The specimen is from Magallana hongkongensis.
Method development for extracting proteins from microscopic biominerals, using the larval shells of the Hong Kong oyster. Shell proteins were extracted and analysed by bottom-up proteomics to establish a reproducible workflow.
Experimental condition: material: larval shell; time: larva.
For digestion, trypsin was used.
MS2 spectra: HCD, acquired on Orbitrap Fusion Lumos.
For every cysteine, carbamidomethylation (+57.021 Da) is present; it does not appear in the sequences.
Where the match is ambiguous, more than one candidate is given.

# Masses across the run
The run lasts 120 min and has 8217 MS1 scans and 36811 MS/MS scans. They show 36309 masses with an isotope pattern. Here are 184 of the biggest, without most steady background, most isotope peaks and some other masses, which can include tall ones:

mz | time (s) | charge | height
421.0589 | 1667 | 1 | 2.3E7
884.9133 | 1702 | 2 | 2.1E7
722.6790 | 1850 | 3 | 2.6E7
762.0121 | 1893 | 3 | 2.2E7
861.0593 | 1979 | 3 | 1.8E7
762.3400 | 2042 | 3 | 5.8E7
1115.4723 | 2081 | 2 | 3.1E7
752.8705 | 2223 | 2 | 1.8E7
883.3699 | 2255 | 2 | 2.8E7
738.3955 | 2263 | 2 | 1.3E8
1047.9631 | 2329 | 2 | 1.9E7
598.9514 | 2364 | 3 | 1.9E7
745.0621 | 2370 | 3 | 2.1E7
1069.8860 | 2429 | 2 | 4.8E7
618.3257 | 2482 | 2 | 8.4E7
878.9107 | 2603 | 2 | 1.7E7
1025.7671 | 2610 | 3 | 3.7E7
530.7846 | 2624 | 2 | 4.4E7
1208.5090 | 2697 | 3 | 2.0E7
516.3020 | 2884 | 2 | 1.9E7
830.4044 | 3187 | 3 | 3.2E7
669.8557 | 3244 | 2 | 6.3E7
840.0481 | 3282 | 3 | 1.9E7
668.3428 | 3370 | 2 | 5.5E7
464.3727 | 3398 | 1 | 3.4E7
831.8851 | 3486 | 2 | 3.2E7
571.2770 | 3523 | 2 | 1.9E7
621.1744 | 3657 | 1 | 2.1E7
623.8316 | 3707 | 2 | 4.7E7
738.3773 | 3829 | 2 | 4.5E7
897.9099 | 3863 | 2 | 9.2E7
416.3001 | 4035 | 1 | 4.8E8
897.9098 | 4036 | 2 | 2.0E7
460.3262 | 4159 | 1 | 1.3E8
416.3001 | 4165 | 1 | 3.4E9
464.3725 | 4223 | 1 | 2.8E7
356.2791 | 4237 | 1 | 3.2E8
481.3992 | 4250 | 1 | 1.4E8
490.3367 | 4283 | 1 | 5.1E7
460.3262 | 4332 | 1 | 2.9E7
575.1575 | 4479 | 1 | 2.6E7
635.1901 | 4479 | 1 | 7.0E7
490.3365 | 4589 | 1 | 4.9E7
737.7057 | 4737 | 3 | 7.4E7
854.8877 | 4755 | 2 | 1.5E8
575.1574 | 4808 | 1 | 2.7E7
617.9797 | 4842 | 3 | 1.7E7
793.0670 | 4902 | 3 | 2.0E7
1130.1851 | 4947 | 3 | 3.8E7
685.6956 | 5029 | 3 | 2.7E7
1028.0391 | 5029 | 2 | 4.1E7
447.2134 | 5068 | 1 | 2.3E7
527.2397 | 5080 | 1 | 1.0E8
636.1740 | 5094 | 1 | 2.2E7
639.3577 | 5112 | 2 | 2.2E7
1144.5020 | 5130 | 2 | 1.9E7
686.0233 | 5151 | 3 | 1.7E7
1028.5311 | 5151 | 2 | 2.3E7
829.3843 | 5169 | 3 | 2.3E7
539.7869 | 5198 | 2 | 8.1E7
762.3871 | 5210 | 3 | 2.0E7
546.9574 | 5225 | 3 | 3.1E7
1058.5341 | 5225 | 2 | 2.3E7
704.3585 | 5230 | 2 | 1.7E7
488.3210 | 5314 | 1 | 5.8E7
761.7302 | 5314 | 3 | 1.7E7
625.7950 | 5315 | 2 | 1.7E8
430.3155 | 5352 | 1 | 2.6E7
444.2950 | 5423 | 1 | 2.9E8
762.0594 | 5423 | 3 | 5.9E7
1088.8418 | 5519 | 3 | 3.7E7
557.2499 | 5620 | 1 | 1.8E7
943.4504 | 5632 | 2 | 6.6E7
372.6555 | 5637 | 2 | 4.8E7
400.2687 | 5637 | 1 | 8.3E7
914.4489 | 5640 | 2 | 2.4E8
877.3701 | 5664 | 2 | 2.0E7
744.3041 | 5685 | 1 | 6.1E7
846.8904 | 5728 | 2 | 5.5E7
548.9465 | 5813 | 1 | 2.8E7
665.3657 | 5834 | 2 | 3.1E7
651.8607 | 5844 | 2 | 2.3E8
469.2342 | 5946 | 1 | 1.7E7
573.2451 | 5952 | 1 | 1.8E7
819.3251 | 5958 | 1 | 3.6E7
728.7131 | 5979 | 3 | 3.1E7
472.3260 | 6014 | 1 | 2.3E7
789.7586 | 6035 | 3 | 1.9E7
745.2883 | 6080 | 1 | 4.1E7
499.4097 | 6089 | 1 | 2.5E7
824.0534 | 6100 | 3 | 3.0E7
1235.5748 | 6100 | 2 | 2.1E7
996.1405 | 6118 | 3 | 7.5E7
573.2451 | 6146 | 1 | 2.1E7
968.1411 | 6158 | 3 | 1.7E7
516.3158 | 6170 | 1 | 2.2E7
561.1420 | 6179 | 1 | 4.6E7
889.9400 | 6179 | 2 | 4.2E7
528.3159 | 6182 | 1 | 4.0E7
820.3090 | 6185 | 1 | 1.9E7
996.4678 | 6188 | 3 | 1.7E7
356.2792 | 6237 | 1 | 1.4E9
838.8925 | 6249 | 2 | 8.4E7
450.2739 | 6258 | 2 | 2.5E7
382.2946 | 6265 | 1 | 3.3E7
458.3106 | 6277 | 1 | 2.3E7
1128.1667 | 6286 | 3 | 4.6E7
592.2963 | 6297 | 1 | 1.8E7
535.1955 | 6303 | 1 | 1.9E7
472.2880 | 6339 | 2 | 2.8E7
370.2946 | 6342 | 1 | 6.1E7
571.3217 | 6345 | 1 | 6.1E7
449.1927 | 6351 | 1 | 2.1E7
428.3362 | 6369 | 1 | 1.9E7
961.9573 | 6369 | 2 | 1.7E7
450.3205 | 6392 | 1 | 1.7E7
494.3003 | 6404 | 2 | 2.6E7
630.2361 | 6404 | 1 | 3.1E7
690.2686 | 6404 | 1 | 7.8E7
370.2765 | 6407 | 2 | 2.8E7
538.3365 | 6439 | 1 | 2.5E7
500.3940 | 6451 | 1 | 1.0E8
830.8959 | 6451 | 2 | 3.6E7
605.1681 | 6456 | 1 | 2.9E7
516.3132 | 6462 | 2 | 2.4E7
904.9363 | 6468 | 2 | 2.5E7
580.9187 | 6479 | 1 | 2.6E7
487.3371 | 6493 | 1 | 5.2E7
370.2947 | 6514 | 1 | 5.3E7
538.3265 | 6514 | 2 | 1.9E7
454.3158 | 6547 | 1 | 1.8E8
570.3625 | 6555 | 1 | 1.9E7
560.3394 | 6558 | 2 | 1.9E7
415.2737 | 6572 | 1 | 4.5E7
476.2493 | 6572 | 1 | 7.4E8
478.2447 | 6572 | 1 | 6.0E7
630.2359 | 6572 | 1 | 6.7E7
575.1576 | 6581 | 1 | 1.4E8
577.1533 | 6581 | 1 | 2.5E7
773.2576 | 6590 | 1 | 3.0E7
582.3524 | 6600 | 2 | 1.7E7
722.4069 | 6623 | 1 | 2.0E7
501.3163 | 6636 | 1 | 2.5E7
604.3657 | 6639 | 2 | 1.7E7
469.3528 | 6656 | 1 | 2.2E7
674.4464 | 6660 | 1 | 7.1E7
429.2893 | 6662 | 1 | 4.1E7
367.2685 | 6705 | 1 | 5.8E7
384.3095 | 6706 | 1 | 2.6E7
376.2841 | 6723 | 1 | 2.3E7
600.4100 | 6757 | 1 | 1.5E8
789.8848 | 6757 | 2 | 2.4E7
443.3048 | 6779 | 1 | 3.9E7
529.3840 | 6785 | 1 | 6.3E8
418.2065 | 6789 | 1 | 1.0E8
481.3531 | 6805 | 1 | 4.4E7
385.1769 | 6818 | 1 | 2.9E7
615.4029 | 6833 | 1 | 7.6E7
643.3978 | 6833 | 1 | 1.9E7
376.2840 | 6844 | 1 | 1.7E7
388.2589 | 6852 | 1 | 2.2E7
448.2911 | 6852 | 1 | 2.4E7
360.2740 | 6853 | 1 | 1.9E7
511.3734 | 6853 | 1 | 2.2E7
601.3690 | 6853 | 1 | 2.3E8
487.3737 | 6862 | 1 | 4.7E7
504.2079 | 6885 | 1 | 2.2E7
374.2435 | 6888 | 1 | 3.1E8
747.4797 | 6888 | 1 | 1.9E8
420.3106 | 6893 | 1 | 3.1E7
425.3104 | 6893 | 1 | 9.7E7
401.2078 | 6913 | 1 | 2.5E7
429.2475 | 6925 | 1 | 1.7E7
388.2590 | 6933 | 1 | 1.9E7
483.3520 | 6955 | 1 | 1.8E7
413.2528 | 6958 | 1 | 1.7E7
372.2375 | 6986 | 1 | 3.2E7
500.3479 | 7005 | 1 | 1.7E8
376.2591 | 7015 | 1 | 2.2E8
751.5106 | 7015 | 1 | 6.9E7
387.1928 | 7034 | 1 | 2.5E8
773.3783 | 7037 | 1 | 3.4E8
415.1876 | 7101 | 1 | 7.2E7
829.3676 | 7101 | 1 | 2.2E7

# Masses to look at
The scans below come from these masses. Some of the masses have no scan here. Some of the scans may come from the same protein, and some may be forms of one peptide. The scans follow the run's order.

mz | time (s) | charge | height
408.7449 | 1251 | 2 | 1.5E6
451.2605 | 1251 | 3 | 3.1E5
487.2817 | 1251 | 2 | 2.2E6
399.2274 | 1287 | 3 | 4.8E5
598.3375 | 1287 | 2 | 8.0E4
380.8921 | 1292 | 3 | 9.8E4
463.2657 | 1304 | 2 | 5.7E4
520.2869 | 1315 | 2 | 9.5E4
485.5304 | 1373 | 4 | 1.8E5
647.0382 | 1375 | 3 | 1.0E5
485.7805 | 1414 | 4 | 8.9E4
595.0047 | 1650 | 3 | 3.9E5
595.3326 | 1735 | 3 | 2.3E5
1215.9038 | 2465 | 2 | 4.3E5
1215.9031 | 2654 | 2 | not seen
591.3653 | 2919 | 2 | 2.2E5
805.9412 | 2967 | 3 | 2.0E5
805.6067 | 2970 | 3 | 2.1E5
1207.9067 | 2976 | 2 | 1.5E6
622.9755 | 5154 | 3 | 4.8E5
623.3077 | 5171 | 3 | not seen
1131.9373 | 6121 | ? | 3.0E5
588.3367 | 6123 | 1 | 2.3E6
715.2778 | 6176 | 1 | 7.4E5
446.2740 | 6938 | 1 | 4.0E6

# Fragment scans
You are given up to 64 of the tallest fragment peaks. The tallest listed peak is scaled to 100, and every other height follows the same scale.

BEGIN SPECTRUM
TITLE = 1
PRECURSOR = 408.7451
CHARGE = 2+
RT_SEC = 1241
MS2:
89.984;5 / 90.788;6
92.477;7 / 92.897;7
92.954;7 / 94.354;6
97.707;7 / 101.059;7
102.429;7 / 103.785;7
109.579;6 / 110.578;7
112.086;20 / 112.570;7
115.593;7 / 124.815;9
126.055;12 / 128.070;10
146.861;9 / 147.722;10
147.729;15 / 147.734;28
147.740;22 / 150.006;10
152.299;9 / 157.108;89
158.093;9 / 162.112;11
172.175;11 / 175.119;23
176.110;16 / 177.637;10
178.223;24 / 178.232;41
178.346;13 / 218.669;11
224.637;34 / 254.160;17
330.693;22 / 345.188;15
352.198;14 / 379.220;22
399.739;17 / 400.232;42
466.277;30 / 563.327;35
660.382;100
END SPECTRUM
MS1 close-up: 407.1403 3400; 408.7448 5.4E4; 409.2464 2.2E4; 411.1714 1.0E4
Candidate: RPPPPPR, probability 0.80
Peak identities:
immonium R-NH3: 112.086
y1-H2O: 157.108
y1-NH3: 158.093
y1: 175.119
b4^2+: 224.637
b2: 254.160
y6^2+: 330.693
y3-NH3: 352.198
precursor-H2O^2+: 399.739
precursor-NH3^2+: 400.232
y4: 466.277
y5: 563.327
y6: 660.382

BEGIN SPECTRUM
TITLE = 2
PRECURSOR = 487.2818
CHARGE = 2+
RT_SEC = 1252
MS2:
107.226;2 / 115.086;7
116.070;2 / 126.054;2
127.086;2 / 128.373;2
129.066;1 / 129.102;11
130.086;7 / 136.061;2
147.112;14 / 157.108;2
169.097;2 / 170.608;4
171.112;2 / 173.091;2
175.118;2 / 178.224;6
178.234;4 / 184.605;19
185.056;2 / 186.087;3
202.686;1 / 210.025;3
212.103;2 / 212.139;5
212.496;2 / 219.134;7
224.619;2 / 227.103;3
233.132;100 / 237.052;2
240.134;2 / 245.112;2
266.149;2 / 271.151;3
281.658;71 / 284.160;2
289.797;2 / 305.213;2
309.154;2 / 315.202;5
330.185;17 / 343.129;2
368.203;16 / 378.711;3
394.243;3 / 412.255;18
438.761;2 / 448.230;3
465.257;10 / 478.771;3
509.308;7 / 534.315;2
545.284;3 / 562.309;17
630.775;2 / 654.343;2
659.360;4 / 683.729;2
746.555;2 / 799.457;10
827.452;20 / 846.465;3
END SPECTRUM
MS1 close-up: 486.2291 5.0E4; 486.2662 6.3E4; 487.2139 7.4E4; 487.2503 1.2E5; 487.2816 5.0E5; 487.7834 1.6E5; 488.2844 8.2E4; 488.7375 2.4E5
Candidate: RGGPPPPPAK, probability 0.99
Peak identities:
y1-H2O: 129.102
y1-NH3: 130.086
y1: 147.112
int(PA): 169.097
int(GGP): 212.103
b5-NH3^2+: 224.619
b5^2+: 233.132
int(PPA): 266.149
b3: 271.151
b6^2+: 281.658
int(GGPP): 309.154
y3: 315.202
b7^2+: 330.185
b4: 368.203
b8^2+: 378.711
y4-H2O: 394.243
y4: 412.255
b5-NH3: 448.230
b5: 465.257
precursor-NH3^2+: 478.771
y5: 509.308
a6: 534.315
b6-NH3: 545.284
b6: 562.309
b7: 659.360
a9: 799.457
b9: 827.452

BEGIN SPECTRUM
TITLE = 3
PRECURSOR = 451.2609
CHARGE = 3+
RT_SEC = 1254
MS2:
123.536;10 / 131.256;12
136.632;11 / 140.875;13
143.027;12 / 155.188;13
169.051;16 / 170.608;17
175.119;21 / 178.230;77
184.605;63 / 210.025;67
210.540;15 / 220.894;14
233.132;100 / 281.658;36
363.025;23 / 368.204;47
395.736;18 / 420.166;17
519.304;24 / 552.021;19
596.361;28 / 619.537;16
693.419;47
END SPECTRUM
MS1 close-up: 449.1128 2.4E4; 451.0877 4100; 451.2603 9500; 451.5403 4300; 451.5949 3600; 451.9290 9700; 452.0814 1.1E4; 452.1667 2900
Candidate: RGGPPPPPPPARR, probability 0.98
Peak identities:
y1: 175.119
b4^2+: 184.605
b5^2+: 233.132
b6^2+: 281.658
b4: 368.204
y7^2+: 395.736
int(PPPAR): 519.304
y5: 596.361
y6: 693.419

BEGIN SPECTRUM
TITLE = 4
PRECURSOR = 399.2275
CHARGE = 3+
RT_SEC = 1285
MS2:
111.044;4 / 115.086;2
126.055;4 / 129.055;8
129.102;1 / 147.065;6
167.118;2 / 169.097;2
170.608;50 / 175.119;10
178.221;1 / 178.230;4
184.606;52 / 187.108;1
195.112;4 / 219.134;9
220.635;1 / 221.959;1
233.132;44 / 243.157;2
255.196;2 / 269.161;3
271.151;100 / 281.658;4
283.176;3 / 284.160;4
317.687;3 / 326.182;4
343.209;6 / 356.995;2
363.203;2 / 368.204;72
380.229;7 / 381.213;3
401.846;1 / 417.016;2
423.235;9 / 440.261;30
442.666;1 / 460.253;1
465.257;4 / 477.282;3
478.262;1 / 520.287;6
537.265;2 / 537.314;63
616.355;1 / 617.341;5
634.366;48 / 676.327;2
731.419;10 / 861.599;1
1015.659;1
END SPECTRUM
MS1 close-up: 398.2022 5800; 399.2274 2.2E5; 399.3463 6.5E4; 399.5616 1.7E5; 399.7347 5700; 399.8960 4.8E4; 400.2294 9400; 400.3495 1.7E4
Relative to scan 3, the neutral mass is about 156.10 Da lighter. The peaks in common include scan 3's b4, b4^2+, b5^2+, b6^2+ and y1. Moved by the same mass, divided by the ion's charge: scan 3's y5 to 440.261 (y4 here), y6 to 537.314 (y5 here), y7^2+ to 317.687 (y6^2+ here).
Candidate: RGGPPPPPPPAR, probability 0.99
Peak identities:
int(PP-CO): 167.118
int(PA): 169.097
y1: 175.119
b4^2+: 184.606
int(PP): 195.112
y4^2+: 220.635
b5^2+: 233.132
a3: 243.157
y5^2+: 269.161
b3: 271.151
b6^2+: 281.658
y6^2+: 317.687
y3-NH3: 326.182
y3: 343.209
int(PPPA): 363.203
b4: 368.204
y4-NH3: 423.235
y4: 440.261
int(PPPPA): 460.253
b5: 465.257
y11^2+: 520.287
y5: 537.314
y6-NH3: 617.341
y6: 634.366
y7: 731.419

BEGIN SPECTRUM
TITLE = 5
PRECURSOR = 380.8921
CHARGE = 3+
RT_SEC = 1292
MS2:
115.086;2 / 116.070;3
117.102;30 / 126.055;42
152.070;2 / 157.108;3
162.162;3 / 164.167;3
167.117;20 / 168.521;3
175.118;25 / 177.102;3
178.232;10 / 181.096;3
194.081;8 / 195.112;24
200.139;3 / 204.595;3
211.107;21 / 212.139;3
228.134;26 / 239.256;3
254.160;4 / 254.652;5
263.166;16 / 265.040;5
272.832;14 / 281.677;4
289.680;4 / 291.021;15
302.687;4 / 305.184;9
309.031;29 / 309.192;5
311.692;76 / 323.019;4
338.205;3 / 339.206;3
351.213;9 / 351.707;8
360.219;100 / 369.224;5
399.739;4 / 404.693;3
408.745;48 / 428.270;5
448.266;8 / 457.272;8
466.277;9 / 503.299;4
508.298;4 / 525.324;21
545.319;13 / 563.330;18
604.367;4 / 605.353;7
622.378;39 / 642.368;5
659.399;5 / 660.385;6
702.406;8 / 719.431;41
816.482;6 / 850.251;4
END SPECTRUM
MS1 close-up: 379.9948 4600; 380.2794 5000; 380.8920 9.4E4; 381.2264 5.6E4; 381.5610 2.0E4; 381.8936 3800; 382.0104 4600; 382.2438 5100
Candidate: VQPPPPPPRR, probability 0.99
Peak identities:
y1-H2O: 157.108
int(PP-CO): 167.117
y1: 175.118
int(PP): 195.112
a2: 200.139
b2-NH3: 211.107
b2: 228.134
int(PR): 254.160
y4-NH3^2+: 254.652
y4^2+: 263.166
y7^3+: 272.832
y8^3+: 305.184
y5^2+: 311.692
int(PPR): 351.213
y6-NH3^2+: 351.707
y6^2+: 360.219
y7^2+: 408.745
y3: 428.270
int(PPPR): 448.266
y8^2+: 457.272
y4-NH3: 508.298
y4: 525.324
int(PPPPR): 545.319
y5-NH3: 605.353
y5: 622.378
int(PPPPPR): 642.368
y6-NH3: 702.406
y6: 719.431
y7: 816.482

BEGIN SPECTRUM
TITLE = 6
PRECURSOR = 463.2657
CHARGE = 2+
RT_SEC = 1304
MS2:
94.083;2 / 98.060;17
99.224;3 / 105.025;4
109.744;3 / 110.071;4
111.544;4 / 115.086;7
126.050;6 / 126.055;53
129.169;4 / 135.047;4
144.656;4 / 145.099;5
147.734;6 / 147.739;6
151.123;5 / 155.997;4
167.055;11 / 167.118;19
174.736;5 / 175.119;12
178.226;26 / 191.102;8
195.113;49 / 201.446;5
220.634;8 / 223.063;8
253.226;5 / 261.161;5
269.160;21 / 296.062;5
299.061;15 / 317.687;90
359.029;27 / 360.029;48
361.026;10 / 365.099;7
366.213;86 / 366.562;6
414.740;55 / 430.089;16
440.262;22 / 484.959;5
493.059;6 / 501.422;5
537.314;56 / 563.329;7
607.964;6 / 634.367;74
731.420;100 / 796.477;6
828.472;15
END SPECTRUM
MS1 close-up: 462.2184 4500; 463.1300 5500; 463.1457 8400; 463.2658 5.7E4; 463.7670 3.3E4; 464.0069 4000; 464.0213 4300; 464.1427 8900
Against scan 4, the neutral mass is about 270.14 Da lighter. The peaks in common include scan 4's y1, y4, y4^2+, y5, y5^2+, y6, y6^2+ and y7. Shifted by that mass: scan 4's b5 to 195.113 (b2 here).
Candidate: PPPPPPPAR, probability 0.99
Peak identities:
a2: 167.118
y1: 175.119
b2: 195.113
y4^2+: 220.634
y5^2+: 269.160
y6^2+: 317.687
y7^2+: 366.213
y8^2+: 414.740
y4: 440.262
y5: 537.314
y6: 634.367
y7: 731.420
y8: 828.472

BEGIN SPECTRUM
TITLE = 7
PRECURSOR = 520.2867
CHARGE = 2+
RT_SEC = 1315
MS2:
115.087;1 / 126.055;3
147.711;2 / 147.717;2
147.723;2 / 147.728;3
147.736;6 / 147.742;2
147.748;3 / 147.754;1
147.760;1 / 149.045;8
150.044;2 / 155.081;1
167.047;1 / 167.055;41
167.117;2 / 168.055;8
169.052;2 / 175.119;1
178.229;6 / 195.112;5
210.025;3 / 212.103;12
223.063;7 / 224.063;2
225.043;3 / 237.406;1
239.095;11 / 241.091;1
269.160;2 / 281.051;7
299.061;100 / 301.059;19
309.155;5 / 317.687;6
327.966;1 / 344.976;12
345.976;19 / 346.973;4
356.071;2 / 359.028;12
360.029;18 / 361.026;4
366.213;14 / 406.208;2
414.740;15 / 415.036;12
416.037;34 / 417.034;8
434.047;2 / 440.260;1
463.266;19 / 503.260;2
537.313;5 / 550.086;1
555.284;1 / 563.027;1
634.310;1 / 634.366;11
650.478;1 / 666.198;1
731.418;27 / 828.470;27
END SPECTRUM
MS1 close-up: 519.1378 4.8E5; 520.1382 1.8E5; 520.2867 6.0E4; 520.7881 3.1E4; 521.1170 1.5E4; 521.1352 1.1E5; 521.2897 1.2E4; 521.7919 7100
Against scan 6, this peptide measures about 114.04 Da heavier. The peaks in common include that scan's y5, y5^2+, y6, y6^2+, y7, y7^2+, y8 and y8^2+. Moved by the same mass: that scan's b2 to 309.155 (b4 here).
Candidate: GGPPPPPPPAR, probability 0.99
Peak identities:
y1: 175.119
b3: 212.103
y5^2+: 269.160
b4: 309.155
y6^2+: 317.687
y7^2+: 366.213
b5: 406.208
y8^2+: 414.740
y4: 440.260
y9^2+: 463.266
b6: 503.260
y5: 537.313
y6: 634.366
y7: 731.418
y8: 828.470

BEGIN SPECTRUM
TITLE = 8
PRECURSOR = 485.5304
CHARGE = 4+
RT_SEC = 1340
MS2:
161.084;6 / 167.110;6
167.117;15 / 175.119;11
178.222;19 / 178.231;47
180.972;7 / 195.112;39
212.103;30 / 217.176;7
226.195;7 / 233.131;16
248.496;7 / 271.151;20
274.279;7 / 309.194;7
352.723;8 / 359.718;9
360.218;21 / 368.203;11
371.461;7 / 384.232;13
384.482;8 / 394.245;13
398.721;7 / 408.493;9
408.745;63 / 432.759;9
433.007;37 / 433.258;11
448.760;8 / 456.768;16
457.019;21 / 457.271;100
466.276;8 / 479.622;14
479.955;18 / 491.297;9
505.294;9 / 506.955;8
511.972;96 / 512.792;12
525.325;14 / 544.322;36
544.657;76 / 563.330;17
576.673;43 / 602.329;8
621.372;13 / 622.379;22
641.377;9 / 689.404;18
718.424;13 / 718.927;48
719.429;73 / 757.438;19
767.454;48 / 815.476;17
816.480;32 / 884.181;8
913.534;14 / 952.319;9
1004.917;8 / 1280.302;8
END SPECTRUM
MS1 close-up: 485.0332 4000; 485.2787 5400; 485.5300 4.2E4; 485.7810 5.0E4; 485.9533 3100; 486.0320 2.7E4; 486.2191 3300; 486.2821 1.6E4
Relative to scan 5, this peptide measures about 798.44 Da heavier. The peaks in common include that scan's y1, y4, y5, y6, y6^2+, y7, y7^2+ and y8^2+.
Candidate: GGPPPPPAKVQPPPPPPRR, probability 0.99
Peak identities:
int(PP-CO): 167.117
y1: 175.119
int(PP): 195.112
b3: 212.103
y6^2+: 360.218
int(PPAK): 394.245
y7^2+: 408.745
y16^4+: 432.759
y8-NH3^2+: 448.760
y17^4+: 457.019
y8^2+: 457.271
y13^3+: 479.622
y13^3+ 13C: 479.955
int(PPPAK): 491.297
y14^3+: 511.972
y9-NH3^2+: 512.792
y4: 525.325
y15^3+: 544.322
y16^3+: 576.673
b13-NH3^2+: 602.329
int(PPAKVQ): 621.372
y5: 622.379
y13^2+: 718.927
y6: 719.429
y14^2+: 767.454
y7: 816.480
y8: 913.534

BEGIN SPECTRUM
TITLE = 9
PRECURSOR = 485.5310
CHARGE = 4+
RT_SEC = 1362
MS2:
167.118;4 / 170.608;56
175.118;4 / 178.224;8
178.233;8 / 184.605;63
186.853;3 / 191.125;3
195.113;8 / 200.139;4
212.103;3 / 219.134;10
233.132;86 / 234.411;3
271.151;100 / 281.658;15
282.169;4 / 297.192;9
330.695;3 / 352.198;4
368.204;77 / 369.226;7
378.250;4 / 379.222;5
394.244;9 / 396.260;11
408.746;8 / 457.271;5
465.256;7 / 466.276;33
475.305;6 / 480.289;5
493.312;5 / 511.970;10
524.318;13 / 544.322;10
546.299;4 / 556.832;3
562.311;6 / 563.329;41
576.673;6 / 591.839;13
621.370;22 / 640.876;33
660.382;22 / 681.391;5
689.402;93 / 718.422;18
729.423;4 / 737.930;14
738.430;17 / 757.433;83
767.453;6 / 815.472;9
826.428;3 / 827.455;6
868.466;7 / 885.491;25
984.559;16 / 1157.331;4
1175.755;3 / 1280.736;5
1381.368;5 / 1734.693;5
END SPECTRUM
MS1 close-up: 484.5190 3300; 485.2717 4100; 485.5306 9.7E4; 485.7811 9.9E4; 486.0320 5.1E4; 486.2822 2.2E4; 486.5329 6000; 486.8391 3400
Compared with scan 2, this peptide measures about 965.55 Da heavier. The peaks in common include scan 2's b3, b4, b5, b5^2+, b6, b6^2+ and b9. Shifted by that mass: that scan's y3 to 1280.736 (y12 here).
Candidate: RGGPPPPPAKVQPPPPPPR, probability 0.99
Peak identities:
int(PP-CO): 167.118
y1: 175.118
b4^2+: 184.605
int(PP): 195.113
int(AK): 200.139
int(GGP): 212.103
b5^2+: 233.132
b3: 271.151
b6^2+: 281.658
y5^2+: 282.169
int(PAK): 297.192
y6^2+: 330.695
y3-NH3: 352.198
b4: 368.204
y3: 369.226
y7^2+: 379.222
int(PPAK): 394.244
int(PAKV): 396.260
b5: 465.256
y4: 466.276
int(PPAKV): 493.312
int(PAKVQ): 524.318
y5-NH3: 546.299
y10^2+: 556.832
b6: 562.311
y5: 563.329
b12^2+: 591.839
int(PPAKVQ): 621.370
y12^2+: 640.876
y6: 660.382
y13^2+: 689.402
y14-NH3^2+: 729.423
y14^2+: 737.930
y14^2+ 13C: 738.430
y7: 757.433
b9: 827.455
y8-NH3: 868.466
y8: 885.491
y9: 984.559
y12: 1280.736

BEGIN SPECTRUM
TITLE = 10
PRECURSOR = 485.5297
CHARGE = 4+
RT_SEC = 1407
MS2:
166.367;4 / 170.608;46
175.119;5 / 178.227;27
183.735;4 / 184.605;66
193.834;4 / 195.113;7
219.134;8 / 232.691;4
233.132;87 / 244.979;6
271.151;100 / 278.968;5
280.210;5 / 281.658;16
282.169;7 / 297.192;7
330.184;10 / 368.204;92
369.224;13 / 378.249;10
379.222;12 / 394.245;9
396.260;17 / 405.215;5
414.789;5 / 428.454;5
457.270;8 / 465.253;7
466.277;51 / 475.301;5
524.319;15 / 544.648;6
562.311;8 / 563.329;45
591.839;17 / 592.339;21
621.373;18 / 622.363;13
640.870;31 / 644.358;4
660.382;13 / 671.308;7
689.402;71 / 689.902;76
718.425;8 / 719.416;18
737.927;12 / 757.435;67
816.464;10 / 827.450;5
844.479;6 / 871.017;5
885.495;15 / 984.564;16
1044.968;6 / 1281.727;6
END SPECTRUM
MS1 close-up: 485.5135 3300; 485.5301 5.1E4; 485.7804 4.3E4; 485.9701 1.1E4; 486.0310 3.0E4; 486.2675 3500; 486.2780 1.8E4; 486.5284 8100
The same precursor as scan 9. Shared peaks include scan 9's y6, y7, y7^2+, y8, y9, y12^2+, y13^2+ and y14^2+.
Candidate: RGGPPPPPAKVQPPPPPPR, probability 0.99
Peak identities:
y1: 175.119
b4^2+: 184.605
int(PP): 195.113
b5^2+: 233.132
b3: 271.151
b6^2+: 281.658
y5^2+: 282.169
int(PAK): 297.192
b7^2+: 330.184
b4: 368.204
y3: 369.224
y7^2+: 379.222
int(PPAK): 394.245
int(PAKV): 396.260
b5: 465.253
y4: 466.277
int(PAKVQ): 524.319
b6: 562.311
y5: 563.329
b12^2+: 591.839
b12^2+ 13C: 592.339
int(PPAKVQ): 621.373
y12^2+: 640.870
y6: 660.382
y13^2+: 689.402
y13^2+ 13C: 689.902
y14^2+: 737.927
y7: 757.435
b9: 827.450
y8: 885.495
y9: 984.564

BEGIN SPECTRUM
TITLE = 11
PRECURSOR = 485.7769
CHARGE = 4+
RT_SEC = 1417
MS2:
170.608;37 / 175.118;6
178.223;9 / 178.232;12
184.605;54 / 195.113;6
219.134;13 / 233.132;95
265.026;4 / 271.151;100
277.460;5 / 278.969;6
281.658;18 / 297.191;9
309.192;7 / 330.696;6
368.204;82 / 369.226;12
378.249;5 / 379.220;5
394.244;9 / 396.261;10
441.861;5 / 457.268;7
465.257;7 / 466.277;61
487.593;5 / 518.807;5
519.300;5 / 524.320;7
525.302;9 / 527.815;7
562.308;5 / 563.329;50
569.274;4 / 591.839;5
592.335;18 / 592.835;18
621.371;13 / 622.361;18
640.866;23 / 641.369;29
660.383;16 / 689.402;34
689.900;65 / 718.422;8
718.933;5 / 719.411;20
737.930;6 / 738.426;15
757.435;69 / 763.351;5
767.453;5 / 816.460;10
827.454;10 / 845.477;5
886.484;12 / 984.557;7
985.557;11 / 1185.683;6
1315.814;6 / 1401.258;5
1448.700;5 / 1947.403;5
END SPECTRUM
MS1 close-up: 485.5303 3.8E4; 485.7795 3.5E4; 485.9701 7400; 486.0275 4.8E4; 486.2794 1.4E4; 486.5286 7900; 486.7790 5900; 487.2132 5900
Against scan 9, the neutral mass is about 0.98 Da heavier. Recurring here: scan 9's y1, y3, y4, y5, y6, y6^2+, y7 and y7^2+. Moved by the same mass, divided by the ion's charge: scan 9's b12^2+ to 592.335, y8 to 886.484, y9 to 985.557, y12^2+ to 641.369, y13^2+ to 689.900.
Candidate: RGGPPPPPAKVQ(deam)PPPPPPR, probability 0.99
Peak identities:
y1: 175.118
b4^2+: 184.605
int(PP): 195.113
b5^2+: 233.132
b3: 271.151
b6^2+: 281.658
int(PAK): 297.191
y6^2+: 330.696
b4: 368.204
y3: 369.226
y7^2+: 379.220
int(PPAK): 394.244
int(PAKV): 396.261
b5: 465.257
y4: 466.277
b11-H2O^2+: 518.807
b11-NH3^2+: 519.300
int(PAKVQ(deam)): 525.302
b11^2+: 527.815
b6: 562.308
y5: 563.329
b12^2+: 592.335
y11^2+: 592.835
b13^2+: 640.866
y12^2+: 641.369
y6: 660.383
y13^2+: 689.900
y14^2+: 738.426
y7: 757.435
b9: 827.454
y8: 886.484
y9: 985.557

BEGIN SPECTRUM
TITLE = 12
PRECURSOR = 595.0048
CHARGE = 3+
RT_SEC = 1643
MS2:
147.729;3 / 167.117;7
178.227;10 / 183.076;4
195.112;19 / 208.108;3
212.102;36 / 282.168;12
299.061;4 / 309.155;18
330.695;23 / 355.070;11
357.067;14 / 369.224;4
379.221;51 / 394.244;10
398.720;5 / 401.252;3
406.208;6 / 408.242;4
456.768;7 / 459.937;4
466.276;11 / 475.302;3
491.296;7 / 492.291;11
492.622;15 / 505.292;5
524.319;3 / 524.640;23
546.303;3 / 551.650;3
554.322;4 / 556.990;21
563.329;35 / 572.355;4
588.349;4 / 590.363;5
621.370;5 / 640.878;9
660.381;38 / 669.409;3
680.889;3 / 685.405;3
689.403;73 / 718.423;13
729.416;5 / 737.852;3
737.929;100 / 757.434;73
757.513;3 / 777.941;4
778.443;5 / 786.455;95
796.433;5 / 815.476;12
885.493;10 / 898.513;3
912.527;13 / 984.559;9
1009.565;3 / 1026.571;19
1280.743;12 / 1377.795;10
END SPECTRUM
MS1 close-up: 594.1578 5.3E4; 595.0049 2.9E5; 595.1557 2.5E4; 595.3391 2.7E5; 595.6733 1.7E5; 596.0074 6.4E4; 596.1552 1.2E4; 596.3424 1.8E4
Compared with scan 10, the neutral mass is about 156.10 Da lighter. The peaks in common include that scan's y6, y7, y7^2+, y8, y9, y12^2+, y13^2+ and y14^2+. Shifted by that mass: that scan's b4 to 212.102 (b3 here), b5 to 309.155 (b4 here), b6 to 406.208 (b5 here).
Candidate: GGPPPPPAKVQPPPPPPR, probability 0.99
Peak identities:
int(PP-CO): 167.117
int(PP): 195.112
b3: 212.102
y5^2+: 282.168
b4: 309.155
y6^2+: 330.695
y3: 369.224
y7^2+: 379.221
int(PPAK): 394.244
b5: 406.208
y4: 466.276
int(PPPAK): 491.296
int(PAKVQ): 524.319
y15^3+: 524.640
y5-NH3: 546.303
y16^3+: 556.990
y5: 563.329
int(PPPPAK): 588.349
int(PPPAKV): 590.363
int(PPAKVQ): 621.370
y12^2+: 640.878
y6: 660.381
y13-NH3^2+: 680.889
y13^2+: 689.403
y14-NH3^2+: 729.416
y14^2+: 737.929
y7: 757.434
y15-NH3^2+: 777.941
y15-NH3^2+ 13C: 778.443
y15^2+: 786.455
b17-NH3^2+: 796.433
y8: 885.493
b10: 898.513
y9: 984.559
b11: 1026.571
y12: 1280.743
y13: 1377.795

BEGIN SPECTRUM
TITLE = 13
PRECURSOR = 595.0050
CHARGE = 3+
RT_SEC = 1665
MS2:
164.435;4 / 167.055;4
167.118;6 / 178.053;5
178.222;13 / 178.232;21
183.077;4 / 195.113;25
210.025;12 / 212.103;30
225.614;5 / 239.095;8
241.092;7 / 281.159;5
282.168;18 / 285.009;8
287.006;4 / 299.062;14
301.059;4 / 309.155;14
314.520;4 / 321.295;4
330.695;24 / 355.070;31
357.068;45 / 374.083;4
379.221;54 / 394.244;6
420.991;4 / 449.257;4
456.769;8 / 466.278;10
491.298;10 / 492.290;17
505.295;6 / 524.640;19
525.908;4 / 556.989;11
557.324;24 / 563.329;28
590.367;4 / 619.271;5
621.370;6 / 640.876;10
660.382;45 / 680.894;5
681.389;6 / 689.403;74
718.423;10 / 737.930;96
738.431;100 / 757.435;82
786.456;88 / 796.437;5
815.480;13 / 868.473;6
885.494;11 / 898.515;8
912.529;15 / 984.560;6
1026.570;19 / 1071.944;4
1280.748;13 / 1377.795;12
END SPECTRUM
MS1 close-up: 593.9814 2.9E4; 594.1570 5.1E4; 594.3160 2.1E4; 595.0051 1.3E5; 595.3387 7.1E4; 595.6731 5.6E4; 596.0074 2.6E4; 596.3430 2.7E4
The same precursor as scan 12 and at about the same time. Shared peaks include scan 12's y12, y12^2+, y13, y13^2+, y14^2+, y15^2+, y15^3+ and y16^3+.
Candidate: GGPPPPPAKVQPPPPPPR, probability 0.99
Peak identities:
int(PP-CO): 167.118
int(PP): 195.113
b3: 212.103
a4: 281.159
y5^2+: 282.168
b4: 309.155
y6^2+: 330.695
y7^2+: 379.221
int(PPAK): 394.244
y4: 466.278
int(PPPAK): 491.298
y15^3+: 524.640
y16^3+: 556.989
y5: 563.329
int(PPPAKV): 590.367
int(PPAKVQ): 621.370
y12^2+: 640.876
y6: 660.382
y13-NH3^2+: 680.894
y13^2+: 689.403
y14^2+: 737.930
y14^2+ 13C: 738.431
y7: 757.435
y15^2+: 786.456
b17-NH3^2+: 796.437
y8-NH3: 868.473
y8: 885.494
b10: 898.515
y9: 984.560
b11: 1026.570
y12: 1280.748
y13: 1377.795

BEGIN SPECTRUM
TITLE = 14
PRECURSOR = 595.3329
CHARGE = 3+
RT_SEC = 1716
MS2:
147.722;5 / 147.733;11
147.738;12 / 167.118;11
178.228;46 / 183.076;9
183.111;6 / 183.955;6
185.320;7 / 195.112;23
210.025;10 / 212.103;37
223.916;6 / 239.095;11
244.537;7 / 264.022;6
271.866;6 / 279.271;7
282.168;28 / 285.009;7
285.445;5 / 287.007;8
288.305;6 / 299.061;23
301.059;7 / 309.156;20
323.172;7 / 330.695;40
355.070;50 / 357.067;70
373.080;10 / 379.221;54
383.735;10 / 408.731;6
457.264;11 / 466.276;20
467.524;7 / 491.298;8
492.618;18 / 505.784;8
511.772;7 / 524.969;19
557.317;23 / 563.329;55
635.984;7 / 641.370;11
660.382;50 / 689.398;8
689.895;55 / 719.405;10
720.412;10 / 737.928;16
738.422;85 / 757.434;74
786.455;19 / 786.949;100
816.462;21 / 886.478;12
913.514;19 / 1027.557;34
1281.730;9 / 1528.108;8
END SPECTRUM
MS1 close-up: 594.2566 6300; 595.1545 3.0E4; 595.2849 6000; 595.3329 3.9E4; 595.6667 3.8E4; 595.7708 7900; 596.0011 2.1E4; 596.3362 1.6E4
Relative to scan 13, this peptide measures about 0.98 Da heavier. The peaks in common include that scan's b4, y4, y5, y5^2+, y6, y6^2+, y7 and y7^2+. Moved by the same mass, divided by the ion's charge: that scan's b11 to 1027.557, y8 to 886.478, y12 to 1281.730, y12^2+ to 641.370, y13^2+ to 689.895.
Candidate: GGPPPPPAKVQ(deam)PPPPPPR, probability 0.99
Peak identities:
int(PP-CO): 167.118
int(PP): 195.112
b3: 212.103
y5^2+: 282.168
b4: 309.156
y6^2+: 330.695
y7^2+: 379.221
y4: 466.276
int(PPPAK): 491.298
y15^3+: 524.969
y16^3+: 557.317
y5: 563.329
y12^2+: 641.370
y6: 660.382
y13^2+: 689.895
y14^2+: 738.422
y7: 757.434
y15^2+: 786.949
y8: 886.478
b11: 1027.557
y12: 1281.730

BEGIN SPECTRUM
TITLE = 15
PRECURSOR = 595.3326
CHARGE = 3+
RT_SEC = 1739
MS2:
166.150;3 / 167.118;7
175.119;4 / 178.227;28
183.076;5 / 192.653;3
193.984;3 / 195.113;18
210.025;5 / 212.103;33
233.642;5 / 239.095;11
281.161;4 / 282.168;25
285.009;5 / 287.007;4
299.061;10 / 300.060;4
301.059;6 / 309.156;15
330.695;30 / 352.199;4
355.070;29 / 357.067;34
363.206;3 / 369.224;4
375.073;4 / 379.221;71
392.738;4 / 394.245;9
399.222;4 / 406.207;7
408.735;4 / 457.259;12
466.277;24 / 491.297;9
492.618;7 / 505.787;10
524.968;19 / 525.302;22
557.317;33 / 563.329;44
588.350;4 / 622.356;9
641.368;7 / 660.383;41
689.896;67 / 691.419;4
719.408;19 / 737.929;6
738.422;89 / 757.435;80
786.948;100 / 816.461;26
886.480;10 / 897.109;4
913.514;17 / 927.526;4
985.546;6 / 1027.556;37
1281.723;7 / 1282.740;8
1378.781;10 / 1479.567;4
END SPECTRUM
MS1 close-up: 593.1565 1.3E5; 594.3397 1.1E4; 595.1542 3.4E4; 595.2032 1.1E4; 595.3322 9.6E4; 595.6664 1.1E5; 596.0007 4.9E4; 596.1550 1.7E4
Same precursor as scan 14 and at about the same time. Recurring here: scan 14's y8, y12, y12^2+, y13^2+, y14^2+, y15^2+, y15^3+ and y16^3+.
Candidate: GGPPPPPAKVQ(deam)PPPPPPR, probability 0.99
Peak identities:
int(PP-CO): 167.118
y1: 175.119
int(PP): 195.113
b3: 212.103
y4^2+: 233.642
a4: 281.161
y5^2+: 282.168
b4: 309.156
y6^2+: 330.695
y3-NH3: 352.199
y3: 369.224
y7^2+: 379.221
int(PPAK): 394.245
b5: 406.207
y4: 466.277
int(PPPAK): 491.297
y15^3+: 524.968
int(PAKVQ(deam)): 525.302
y16^3+: 557.317
y5: 563.329
int(PPPPAK): 588.350
int(PPAKVQ(deam)): 622.356
y12^2+: 641.368
y6: 660.383
y13^2+: 689.896
y14^2+: 738.422
y7: 757.435
y15^2+: 786.948
y8: 886.480
y9: 985.546
b11: 1027.556
y12: 1281.723
y13: 1378.781

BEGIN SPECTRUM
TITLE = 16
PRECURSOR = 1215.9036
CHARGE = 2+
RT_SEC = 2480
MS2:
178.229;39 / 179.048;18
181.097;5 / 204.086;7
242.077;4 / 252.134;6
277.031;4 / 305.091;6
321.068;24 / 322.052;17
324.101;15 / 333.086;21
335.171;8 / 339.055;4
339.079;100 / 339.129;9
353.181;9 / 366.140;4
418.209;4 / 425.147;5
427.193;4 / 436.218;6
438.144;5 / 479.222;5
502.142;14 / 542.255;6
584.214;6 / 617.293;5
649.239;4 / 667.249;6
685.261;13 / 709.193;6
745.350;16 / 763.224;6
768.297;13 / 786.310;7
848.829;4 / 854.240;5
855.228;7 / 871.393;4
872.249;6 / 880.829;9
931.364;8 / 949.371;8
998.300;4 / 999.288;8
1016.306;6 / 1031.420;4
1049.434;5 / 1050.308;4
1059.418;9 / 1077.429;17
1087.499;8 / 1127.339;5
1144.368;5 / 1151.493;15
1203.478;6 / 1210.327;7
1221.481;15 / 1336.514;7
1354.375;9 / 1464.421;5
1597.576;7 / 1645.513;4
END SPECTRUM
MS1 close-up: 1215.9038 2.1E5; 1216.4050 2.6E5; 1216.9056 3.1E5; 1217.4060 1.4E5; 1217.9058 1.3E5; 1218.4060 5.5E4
Candidate: GDCPPGTTYQGSCGDDM(ox)NYCC, probability 0.99
Peak identities:
y1: 179.048
int(PPG): 252.134
a3: 305.091
y2-H2O: 321.068
int(YC): 324.101
b3: 333.086
y2: 339.079
int(PPGT): 353.181
int(M(ox)NY): 425.147
int(NYC): 438.144
y3: 502.142
b6: 584.214
int(PPGTTY): 617.293
b7-H2O: 667.249
b7: 685.261
y5: 763.224
b8-H2O: 768.297
b8: 786.310
b9-H2O: 931.364
b9: 949.371
a10: 1049.434
y8: 1050.308
b10-H2O: 1059.418
b10: 1077.429
b12-H2O: 1203.478
y9: 1210.327
b12: 1221.481
y11: 1354.375
y12-H2O: 1464.421
y13: 1645.513

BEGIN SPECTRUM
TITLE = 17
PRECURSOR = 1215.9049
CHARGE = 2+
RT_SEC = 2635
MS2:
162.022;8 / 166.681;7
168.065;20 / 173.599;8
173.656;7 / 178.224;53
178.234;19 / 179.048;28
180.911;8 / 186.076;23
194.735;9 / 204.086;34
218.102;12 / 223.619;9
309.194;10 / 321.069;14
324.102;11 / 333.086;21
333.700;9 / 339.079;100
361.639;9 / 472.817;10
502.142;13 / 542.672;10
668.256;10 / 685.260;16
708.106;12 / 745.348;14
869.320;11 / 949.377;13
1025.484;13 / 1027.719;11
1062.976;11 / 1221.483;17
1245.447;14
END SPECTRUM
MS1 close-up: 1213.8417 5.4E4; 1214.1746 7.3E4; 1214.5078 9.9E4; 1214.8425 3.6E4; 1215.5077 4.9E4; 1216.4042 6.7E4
The same precursor as scan 16, but 3 min later. The peaks in common include scan 16's b3, b7, b9, b12, y1, y2 and y3.
Candidate: GDCPPGTTYQGSCGDDM(ox)NYCC, probability 0.90
Peak identities:
y1: 179.048
y2-H2O: 321.069
b3: 333.086
y2: 339.079
y3: 502.142
b7: 685.260
b9: 949.377
b12: 1221.483

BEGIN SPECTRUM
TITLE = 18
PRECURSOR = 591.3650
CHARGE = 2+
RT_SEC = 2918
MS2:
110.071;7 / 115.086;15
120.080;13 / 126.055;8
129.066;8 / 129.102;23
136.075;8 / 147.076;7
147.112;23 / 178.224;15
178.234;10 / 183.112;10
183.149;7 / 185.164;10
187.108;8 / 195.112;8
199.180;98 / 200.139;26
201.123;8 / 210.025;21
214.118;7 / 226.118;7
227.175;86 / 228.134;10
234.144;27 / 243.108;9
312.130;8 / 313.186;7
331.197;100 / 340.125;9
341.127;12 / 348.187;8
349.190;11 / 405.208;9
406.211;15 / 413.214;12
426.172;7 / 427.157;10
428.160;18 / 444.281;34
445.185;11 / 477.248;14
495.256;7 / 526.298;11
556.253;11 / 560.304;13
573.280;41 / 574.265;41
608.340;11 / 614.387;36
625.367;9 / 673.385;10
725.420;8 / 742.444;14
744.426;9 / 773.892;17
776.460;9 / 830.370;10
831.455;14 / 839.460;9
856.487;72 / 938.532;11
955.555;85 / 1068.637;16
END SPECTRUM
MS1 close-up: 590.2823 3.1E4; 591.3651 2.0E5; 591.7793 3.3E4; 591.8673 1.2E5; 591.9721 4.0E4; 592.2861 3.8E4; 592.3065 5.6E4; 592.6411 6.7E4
Candidate: ILVNQGILPSK, probability 0.99
Peak identities:
y1-H2O: 129.102
y1: 147.112
a2: 199.180
int(VN): 214.118
b2: 227.175
y2: 234.144
int(NQ): 243.108
y3-H2O: 313.186
y3: 331.197
int(NQGI): 413.214
y4: 444.281
b6-NH3: 608.340
y6: 614.387
b6: 625.367
y7-NH3: 725.420
y7: 742.444
y8-NH3: 839.460
y8: 856.487
y9-NH3: 938.532
y9: 955.555
y10: 1068.637
Likely also present: NLPKDM(ox)DLSALADQVK/3 at m/z 591.97, with b2 228.134, y5 560.304, y6 673.385, y7 744.426, b7 830.370, y8 831.455

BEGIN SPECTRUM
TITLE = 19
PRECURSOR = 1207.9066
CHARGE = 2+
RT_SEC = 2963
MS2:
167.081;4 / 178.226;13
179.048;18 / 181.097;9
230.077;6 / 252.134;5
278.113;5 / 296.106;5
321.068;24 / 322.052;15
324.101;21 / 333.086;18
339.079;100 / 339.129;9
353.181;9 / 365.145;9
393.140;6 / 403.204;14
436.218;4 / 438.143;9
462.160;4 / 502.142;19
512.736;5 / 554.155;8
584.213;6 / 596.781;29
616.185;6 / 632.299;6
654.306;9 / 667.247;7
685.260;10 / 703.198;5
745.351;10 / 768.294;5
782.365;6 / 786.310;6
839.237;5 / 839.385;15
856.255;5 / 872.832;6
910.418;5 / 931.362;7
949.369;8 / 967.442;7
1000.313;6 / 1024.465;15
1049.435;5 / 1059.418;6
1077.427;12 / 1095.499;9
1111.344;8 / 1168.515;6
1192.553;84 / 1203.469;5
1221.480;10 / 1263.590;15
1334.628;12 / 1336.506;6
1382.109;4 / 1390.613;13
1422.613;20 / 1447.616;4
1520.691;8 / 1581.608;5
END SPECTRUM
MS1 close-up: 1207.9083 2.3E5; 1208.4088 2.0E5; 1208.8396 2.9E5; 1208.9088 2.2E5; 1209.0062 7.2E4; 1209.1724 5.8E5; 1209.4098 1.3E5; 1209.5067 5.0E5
Compared with scan 16, this peptide measures about 15.99 Da lighter. The peaks in common include that scan's b7, b8, b9, b10, b12, y1, y2 and y3.
Candidate: GDCPPGTTYQGSCGDDMNYCC, probability 0.99
Peak identities:
y1: 179.048
int(PPG): 252.134
y2-H2O: 321.068
b3: 333.086
y2: 339.079
int(PPGT): 353.181
int(NYC): 438.143
y3: 502.142
b6: 584.213
y4: 616.185
b7-H2O: 667.247
b7: 685.260
b8-H2O: 768.294
b8: 786.310
b9-H2O: 931.362
b9: 949.369
a10: 1049.435
b10-H2O: 1059.418
b10: 1077.427
b12-H2O: 1203.469
b12: 1221.480

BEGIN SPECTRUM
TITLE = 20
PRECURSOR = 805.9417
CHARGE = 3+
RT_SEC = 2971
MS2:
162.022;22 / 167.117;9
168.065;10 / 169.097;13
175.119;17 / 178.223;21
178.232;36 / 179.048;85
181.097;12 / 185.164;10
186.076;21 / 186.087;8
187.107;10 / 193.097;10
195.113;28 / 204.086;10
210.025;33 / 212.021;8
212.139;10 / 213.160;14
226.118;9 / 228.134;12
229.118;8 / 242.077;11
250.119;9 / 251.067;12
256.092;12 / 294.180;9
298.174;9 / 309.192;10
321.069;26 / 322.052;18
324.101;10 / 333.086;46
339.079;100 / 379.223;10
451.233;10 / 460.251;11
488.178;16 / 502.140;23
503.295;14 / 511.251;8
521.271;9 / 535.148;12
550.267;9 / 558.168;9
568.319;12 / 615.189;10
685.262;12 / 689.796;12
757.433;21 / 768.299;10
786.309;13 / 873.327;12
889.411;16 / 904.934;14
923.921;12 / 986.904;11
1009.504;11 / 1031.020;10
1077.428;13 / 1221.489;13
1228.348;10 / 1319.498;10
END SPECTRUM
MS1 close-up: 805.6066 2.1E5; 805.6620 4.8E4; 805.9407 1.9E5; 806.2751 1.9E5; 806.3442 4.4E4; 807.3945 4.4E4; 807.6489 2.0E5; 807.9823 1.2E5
Candidate: GDCPPGTTYQGSCGDDMNYCC isolated at M+1, probability 0.90
Peak identities:
y1: 179.048
y2-H2O: 321.069
b3: 333.086
y2: 339.079
y3: 502.140
b7: 685.262
b8-H2O: 768.299
b8: 786.309
b10: 1077.428
b12: 1221.489

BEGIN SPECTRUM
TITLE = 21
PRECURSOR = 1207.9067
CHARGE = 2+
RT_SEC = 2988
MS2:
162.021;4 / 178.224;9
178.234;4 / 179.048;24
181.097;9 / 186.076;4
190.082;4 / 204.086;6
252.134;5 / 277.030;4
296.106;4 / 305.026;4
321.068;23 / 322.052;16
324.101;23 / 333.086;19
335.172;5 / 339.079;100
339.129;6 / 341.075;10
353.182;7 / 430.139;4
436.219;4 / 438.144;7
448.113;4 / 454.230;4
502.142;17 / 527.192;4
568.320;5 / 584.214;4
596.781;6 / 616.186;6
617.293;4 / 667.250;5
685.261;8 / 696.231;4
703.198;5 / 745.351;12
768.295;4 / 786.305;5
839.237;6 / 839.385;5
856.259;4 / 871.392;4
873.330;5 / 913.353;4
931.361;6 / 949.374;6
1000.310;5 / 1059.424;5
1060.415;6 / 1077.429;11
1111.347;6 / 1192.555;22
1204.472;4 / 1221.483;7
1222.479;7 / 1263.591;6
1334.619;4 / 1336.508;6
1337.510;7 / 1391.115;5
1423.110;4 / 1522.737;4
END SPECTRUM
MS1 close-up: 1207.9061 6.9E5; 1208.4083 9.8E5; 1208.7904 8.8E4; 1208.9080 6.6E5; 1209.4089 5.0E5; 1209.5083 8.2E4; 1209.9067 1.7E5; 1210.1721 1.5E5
Same precursor as scan 19 and at about the same time. The peaks in common include that scan's b8, b9, b10, b12, y1, y2, y3 and y4.
Candidate: GDCPPGTTYQGSCGDDMNYCC, probability 0.99
Peak identities:
y1: 179.048
int(PPG): 252.134
int(YC-CO): 296.106
y2-H2O: 321.068
int(YC): 324.101
b3: 333.086
y2: 339.079
int(PPGT): 353.182
b4: 430.139
int(NYC): 438.144
int(CGDD): 448.113
int(PPGTT): 454.230
y3: 502.142
b5: 527.192
b6: 584.214
y4: 616.186
int(PPGTTY): 617.293
b7-H2O: 667.250
b7: 685.261
b8-H2O: 768.295
b8: 786.305
b9-H2O: 931.361
b9: 949.374
b10-H2O: 1059.424
b10: 1077.429
b12: 1221.483
b12 13C: 1222.479

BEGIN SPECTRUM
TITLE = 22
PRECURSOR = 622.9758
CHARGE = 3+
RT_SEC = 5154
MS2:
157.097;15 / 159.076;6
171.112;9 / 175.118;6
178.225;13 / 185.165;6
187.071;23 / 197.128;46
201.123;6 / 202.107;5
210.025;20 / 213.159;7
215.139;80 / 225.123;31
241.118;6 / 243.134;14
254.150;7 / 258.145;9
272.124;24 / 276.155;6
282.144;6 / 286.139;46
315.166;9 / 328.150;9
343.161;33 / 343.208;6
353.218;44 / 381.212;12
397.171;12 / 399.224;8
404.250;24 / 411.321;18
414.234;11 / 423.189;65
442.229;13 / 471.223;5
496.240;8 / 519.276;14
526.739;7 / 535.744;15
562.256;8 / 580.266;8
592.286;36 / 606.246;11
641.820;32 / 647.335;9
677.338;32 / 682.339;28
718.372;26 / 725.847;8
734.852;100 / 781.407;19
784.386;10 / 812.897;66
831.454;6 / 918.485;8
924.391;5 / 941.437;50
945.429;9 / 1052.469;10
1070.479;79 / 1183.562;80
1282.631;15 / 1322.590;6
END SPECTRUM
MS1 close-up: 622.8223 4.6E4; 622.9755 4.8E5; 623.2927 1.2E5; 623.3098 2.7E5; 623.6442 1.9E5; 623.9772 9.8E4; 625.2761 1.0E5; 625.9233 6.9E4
Candidate: ELGVDAVIECVYDKEK, probability 0.99
Peak identities:
int(GV): 157.097
int(DA-CO): 159.076
int(LG): 171.112
int(VI-CO): 185.165
int(DA): 187.071
int(VI): 213.159
a2: 215.139
b2-H2O: 225.123
b2: 243.134
y2-H2O: 258.145
int(GVD): 272.124
y2: 276.155
b3-H2O: 282.144
int(VDA): 286.139
int(GVDA): 343.161
b4-H2O: 381.212
b4: 399.224
y3: 404.250
y7^2+: 471.223
b5-H2O: 496.240
y4: 519.276
y8-H2O^2+: 526.739
y8^2+: 535.744
y9^2+: 592.286
y10^2+: 641.820
y11^2+: 677.338
y5: 682.339
y12-H2O^2+: 725.847
y12^2+: 734.852
y6: 781.407
y13^2+: 784.386
y14^2+: 812.897
y7: 941.437
y8-H2O: 1052.469
y8: 1070.479
y9: 1183.562
y10: 1282.631

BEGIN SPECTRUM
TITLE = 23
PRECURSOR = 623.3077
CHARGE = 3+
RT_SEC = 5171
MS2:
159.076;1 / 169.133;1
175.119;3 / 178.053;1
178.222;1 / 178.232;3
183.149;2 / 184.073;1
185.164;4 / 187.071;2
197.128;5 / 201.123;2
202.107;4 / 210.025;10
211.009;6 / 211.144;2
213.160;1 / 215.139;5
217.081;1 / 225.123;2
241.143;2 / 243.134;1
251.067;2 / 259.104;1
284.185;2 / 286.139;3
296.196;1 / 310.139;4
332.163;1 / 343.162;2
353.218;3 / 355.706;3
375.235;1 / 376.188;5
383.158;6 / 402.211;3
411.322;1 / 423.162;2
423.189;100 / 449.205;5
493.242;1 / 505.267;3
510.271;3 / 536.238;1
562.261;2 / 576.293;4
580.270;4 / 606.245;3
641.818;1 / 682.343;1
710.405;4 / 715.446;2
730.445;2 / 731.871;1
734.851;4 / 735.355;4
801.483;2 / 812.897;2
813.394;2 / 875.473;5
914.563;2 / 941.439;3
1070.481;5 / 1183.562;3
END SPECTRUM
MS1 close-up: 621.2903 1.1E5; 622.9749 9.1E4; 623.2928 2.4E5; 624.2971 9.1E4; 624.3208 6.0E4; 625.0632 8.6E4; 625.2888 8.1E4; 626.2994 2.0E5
Candidate: ELGVDAVIECVYDKEK isolated at M+1, probability 0.90
Peak identities:
a2: 215.139
b2-H2O: 225.123
b2: 243.134
y10^2+: 641.818
y5: 682.343
y12^2+: 734.851
y12^2+ 13C: 735.355
y14^2+: 812.897
y14^2+ 13C: 813.394
y7: 941.439
y8: 1070.481
y9: 1183.562

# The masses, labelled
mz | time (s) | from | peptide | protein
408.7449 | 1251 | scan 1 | RPPPPPR (uncertain) | Uncharacterized protein (A0A8W8K5F0), if the peptide is right
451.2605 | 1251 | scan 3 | RGGPPPPPPPARR | Uncharacterized protein (A0A8W8K5F0)
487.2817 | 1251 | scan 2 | RGGPPPPPAK | Uncharacterized protein (A0A8W8K5F0)
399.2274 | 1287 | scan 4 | RGGPPPPPPPAR | Uncharacterized protein (A0A8W8K5F0)
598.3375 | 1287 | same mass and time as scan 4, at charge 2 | RGGPPPPPPPAR | Uncharacterized protein (A0A8W8K5F0)
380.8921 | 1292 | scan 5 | VQPPPPPPRR | Uncharacterized protein (A0A8W8K5F0)
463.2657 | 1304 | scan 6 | PPPPPPPAR | Uncharacterized protein (A0A8W8K5F0)
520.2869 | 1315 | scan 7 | GGPPPPPPPAR | Uncharacterized protein (A0A8W8K5F0)
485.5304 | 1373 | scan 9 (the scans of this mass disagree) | RGGPPPPPAKVQPPPPPPR | Uncharacterized protein (A0A8W8K5F0)
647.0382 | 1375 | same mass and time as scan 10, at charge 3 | RGGPPPPPAKVQPPPPPPR | Uncharacterized protein (A0A8W8K5F0)
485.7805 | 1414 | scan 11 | RGGPPPPPAKVQ(deam)PPPPPPR | Uncharacterized protein (A0A8W8K5F0)
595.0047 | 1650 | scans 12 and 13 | GGPPPPPAKVQPPPPPPR | Uncharacterized protein (A0A8W8K5F0)
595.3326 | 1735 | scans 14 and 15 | GGPPPPPAKVQ(deam)PPPPPPR | Uncharacterized protein (A0A8W8K5F0)
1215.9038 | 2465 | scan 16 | GDCPPGTTYQGSCGDDM(ox)NYCC | Uncharacterized protein (A0A8W8K5F0)
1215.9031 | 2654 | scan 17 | GDCPPGTTYQGSCGDDM(ox)NYCC | Uncharacterized protein (A0A8W8K5F0)
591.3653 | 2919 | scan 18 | ILVNQGILPSK | Ribonuclease Oy (Q7M456)
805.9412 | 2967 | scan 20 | GDCPPGTTYQGSCGDDMNYCC isolated at M+1 | Uncharacterized protein (A0A8W8K5F0)
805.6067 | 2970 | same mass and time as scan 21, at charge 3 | GDCPPGTTYQGSCGDDMNYCC | Uncharacterized protein (A0A8W8K5F0)
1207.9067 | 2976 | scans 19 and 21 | GDCPPGTTYQGSCGDDMNYCC | Uncharacterized protein (A0A8W8K5F0)
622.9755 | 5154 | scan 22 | ELGVDAVIECVYDKEK | Ribonuclease Oy (Q7M456)
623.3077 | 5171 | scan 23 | ELGVDAVIECVYDKEK isolated at M+1 | Ribonuclease Oy (Q7M456)
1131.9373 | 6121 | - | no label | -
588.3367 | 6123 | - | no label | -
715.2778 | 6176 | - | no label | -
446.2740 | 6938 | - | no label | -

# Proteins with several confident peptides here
- Scans 2, 3, 4, 5, 6, 7, 8, 9, 10, 11, 12, 13, 14, 15, 16, 17, 19, 20 and 21: 10 peptides of Uncharacterized protein (A0A8W8K5F0, Magallana gigas). These scans cover residues 34-65 and 108-128 of its 128 residues. Scan 1 may belong here too.
- Scans 18, 22 and 23: 2 peptides of Ribonuclease Oy (Q7M456, Magallana gigas). These scans cover residues 125-135 and 151-166 of its 213 residues.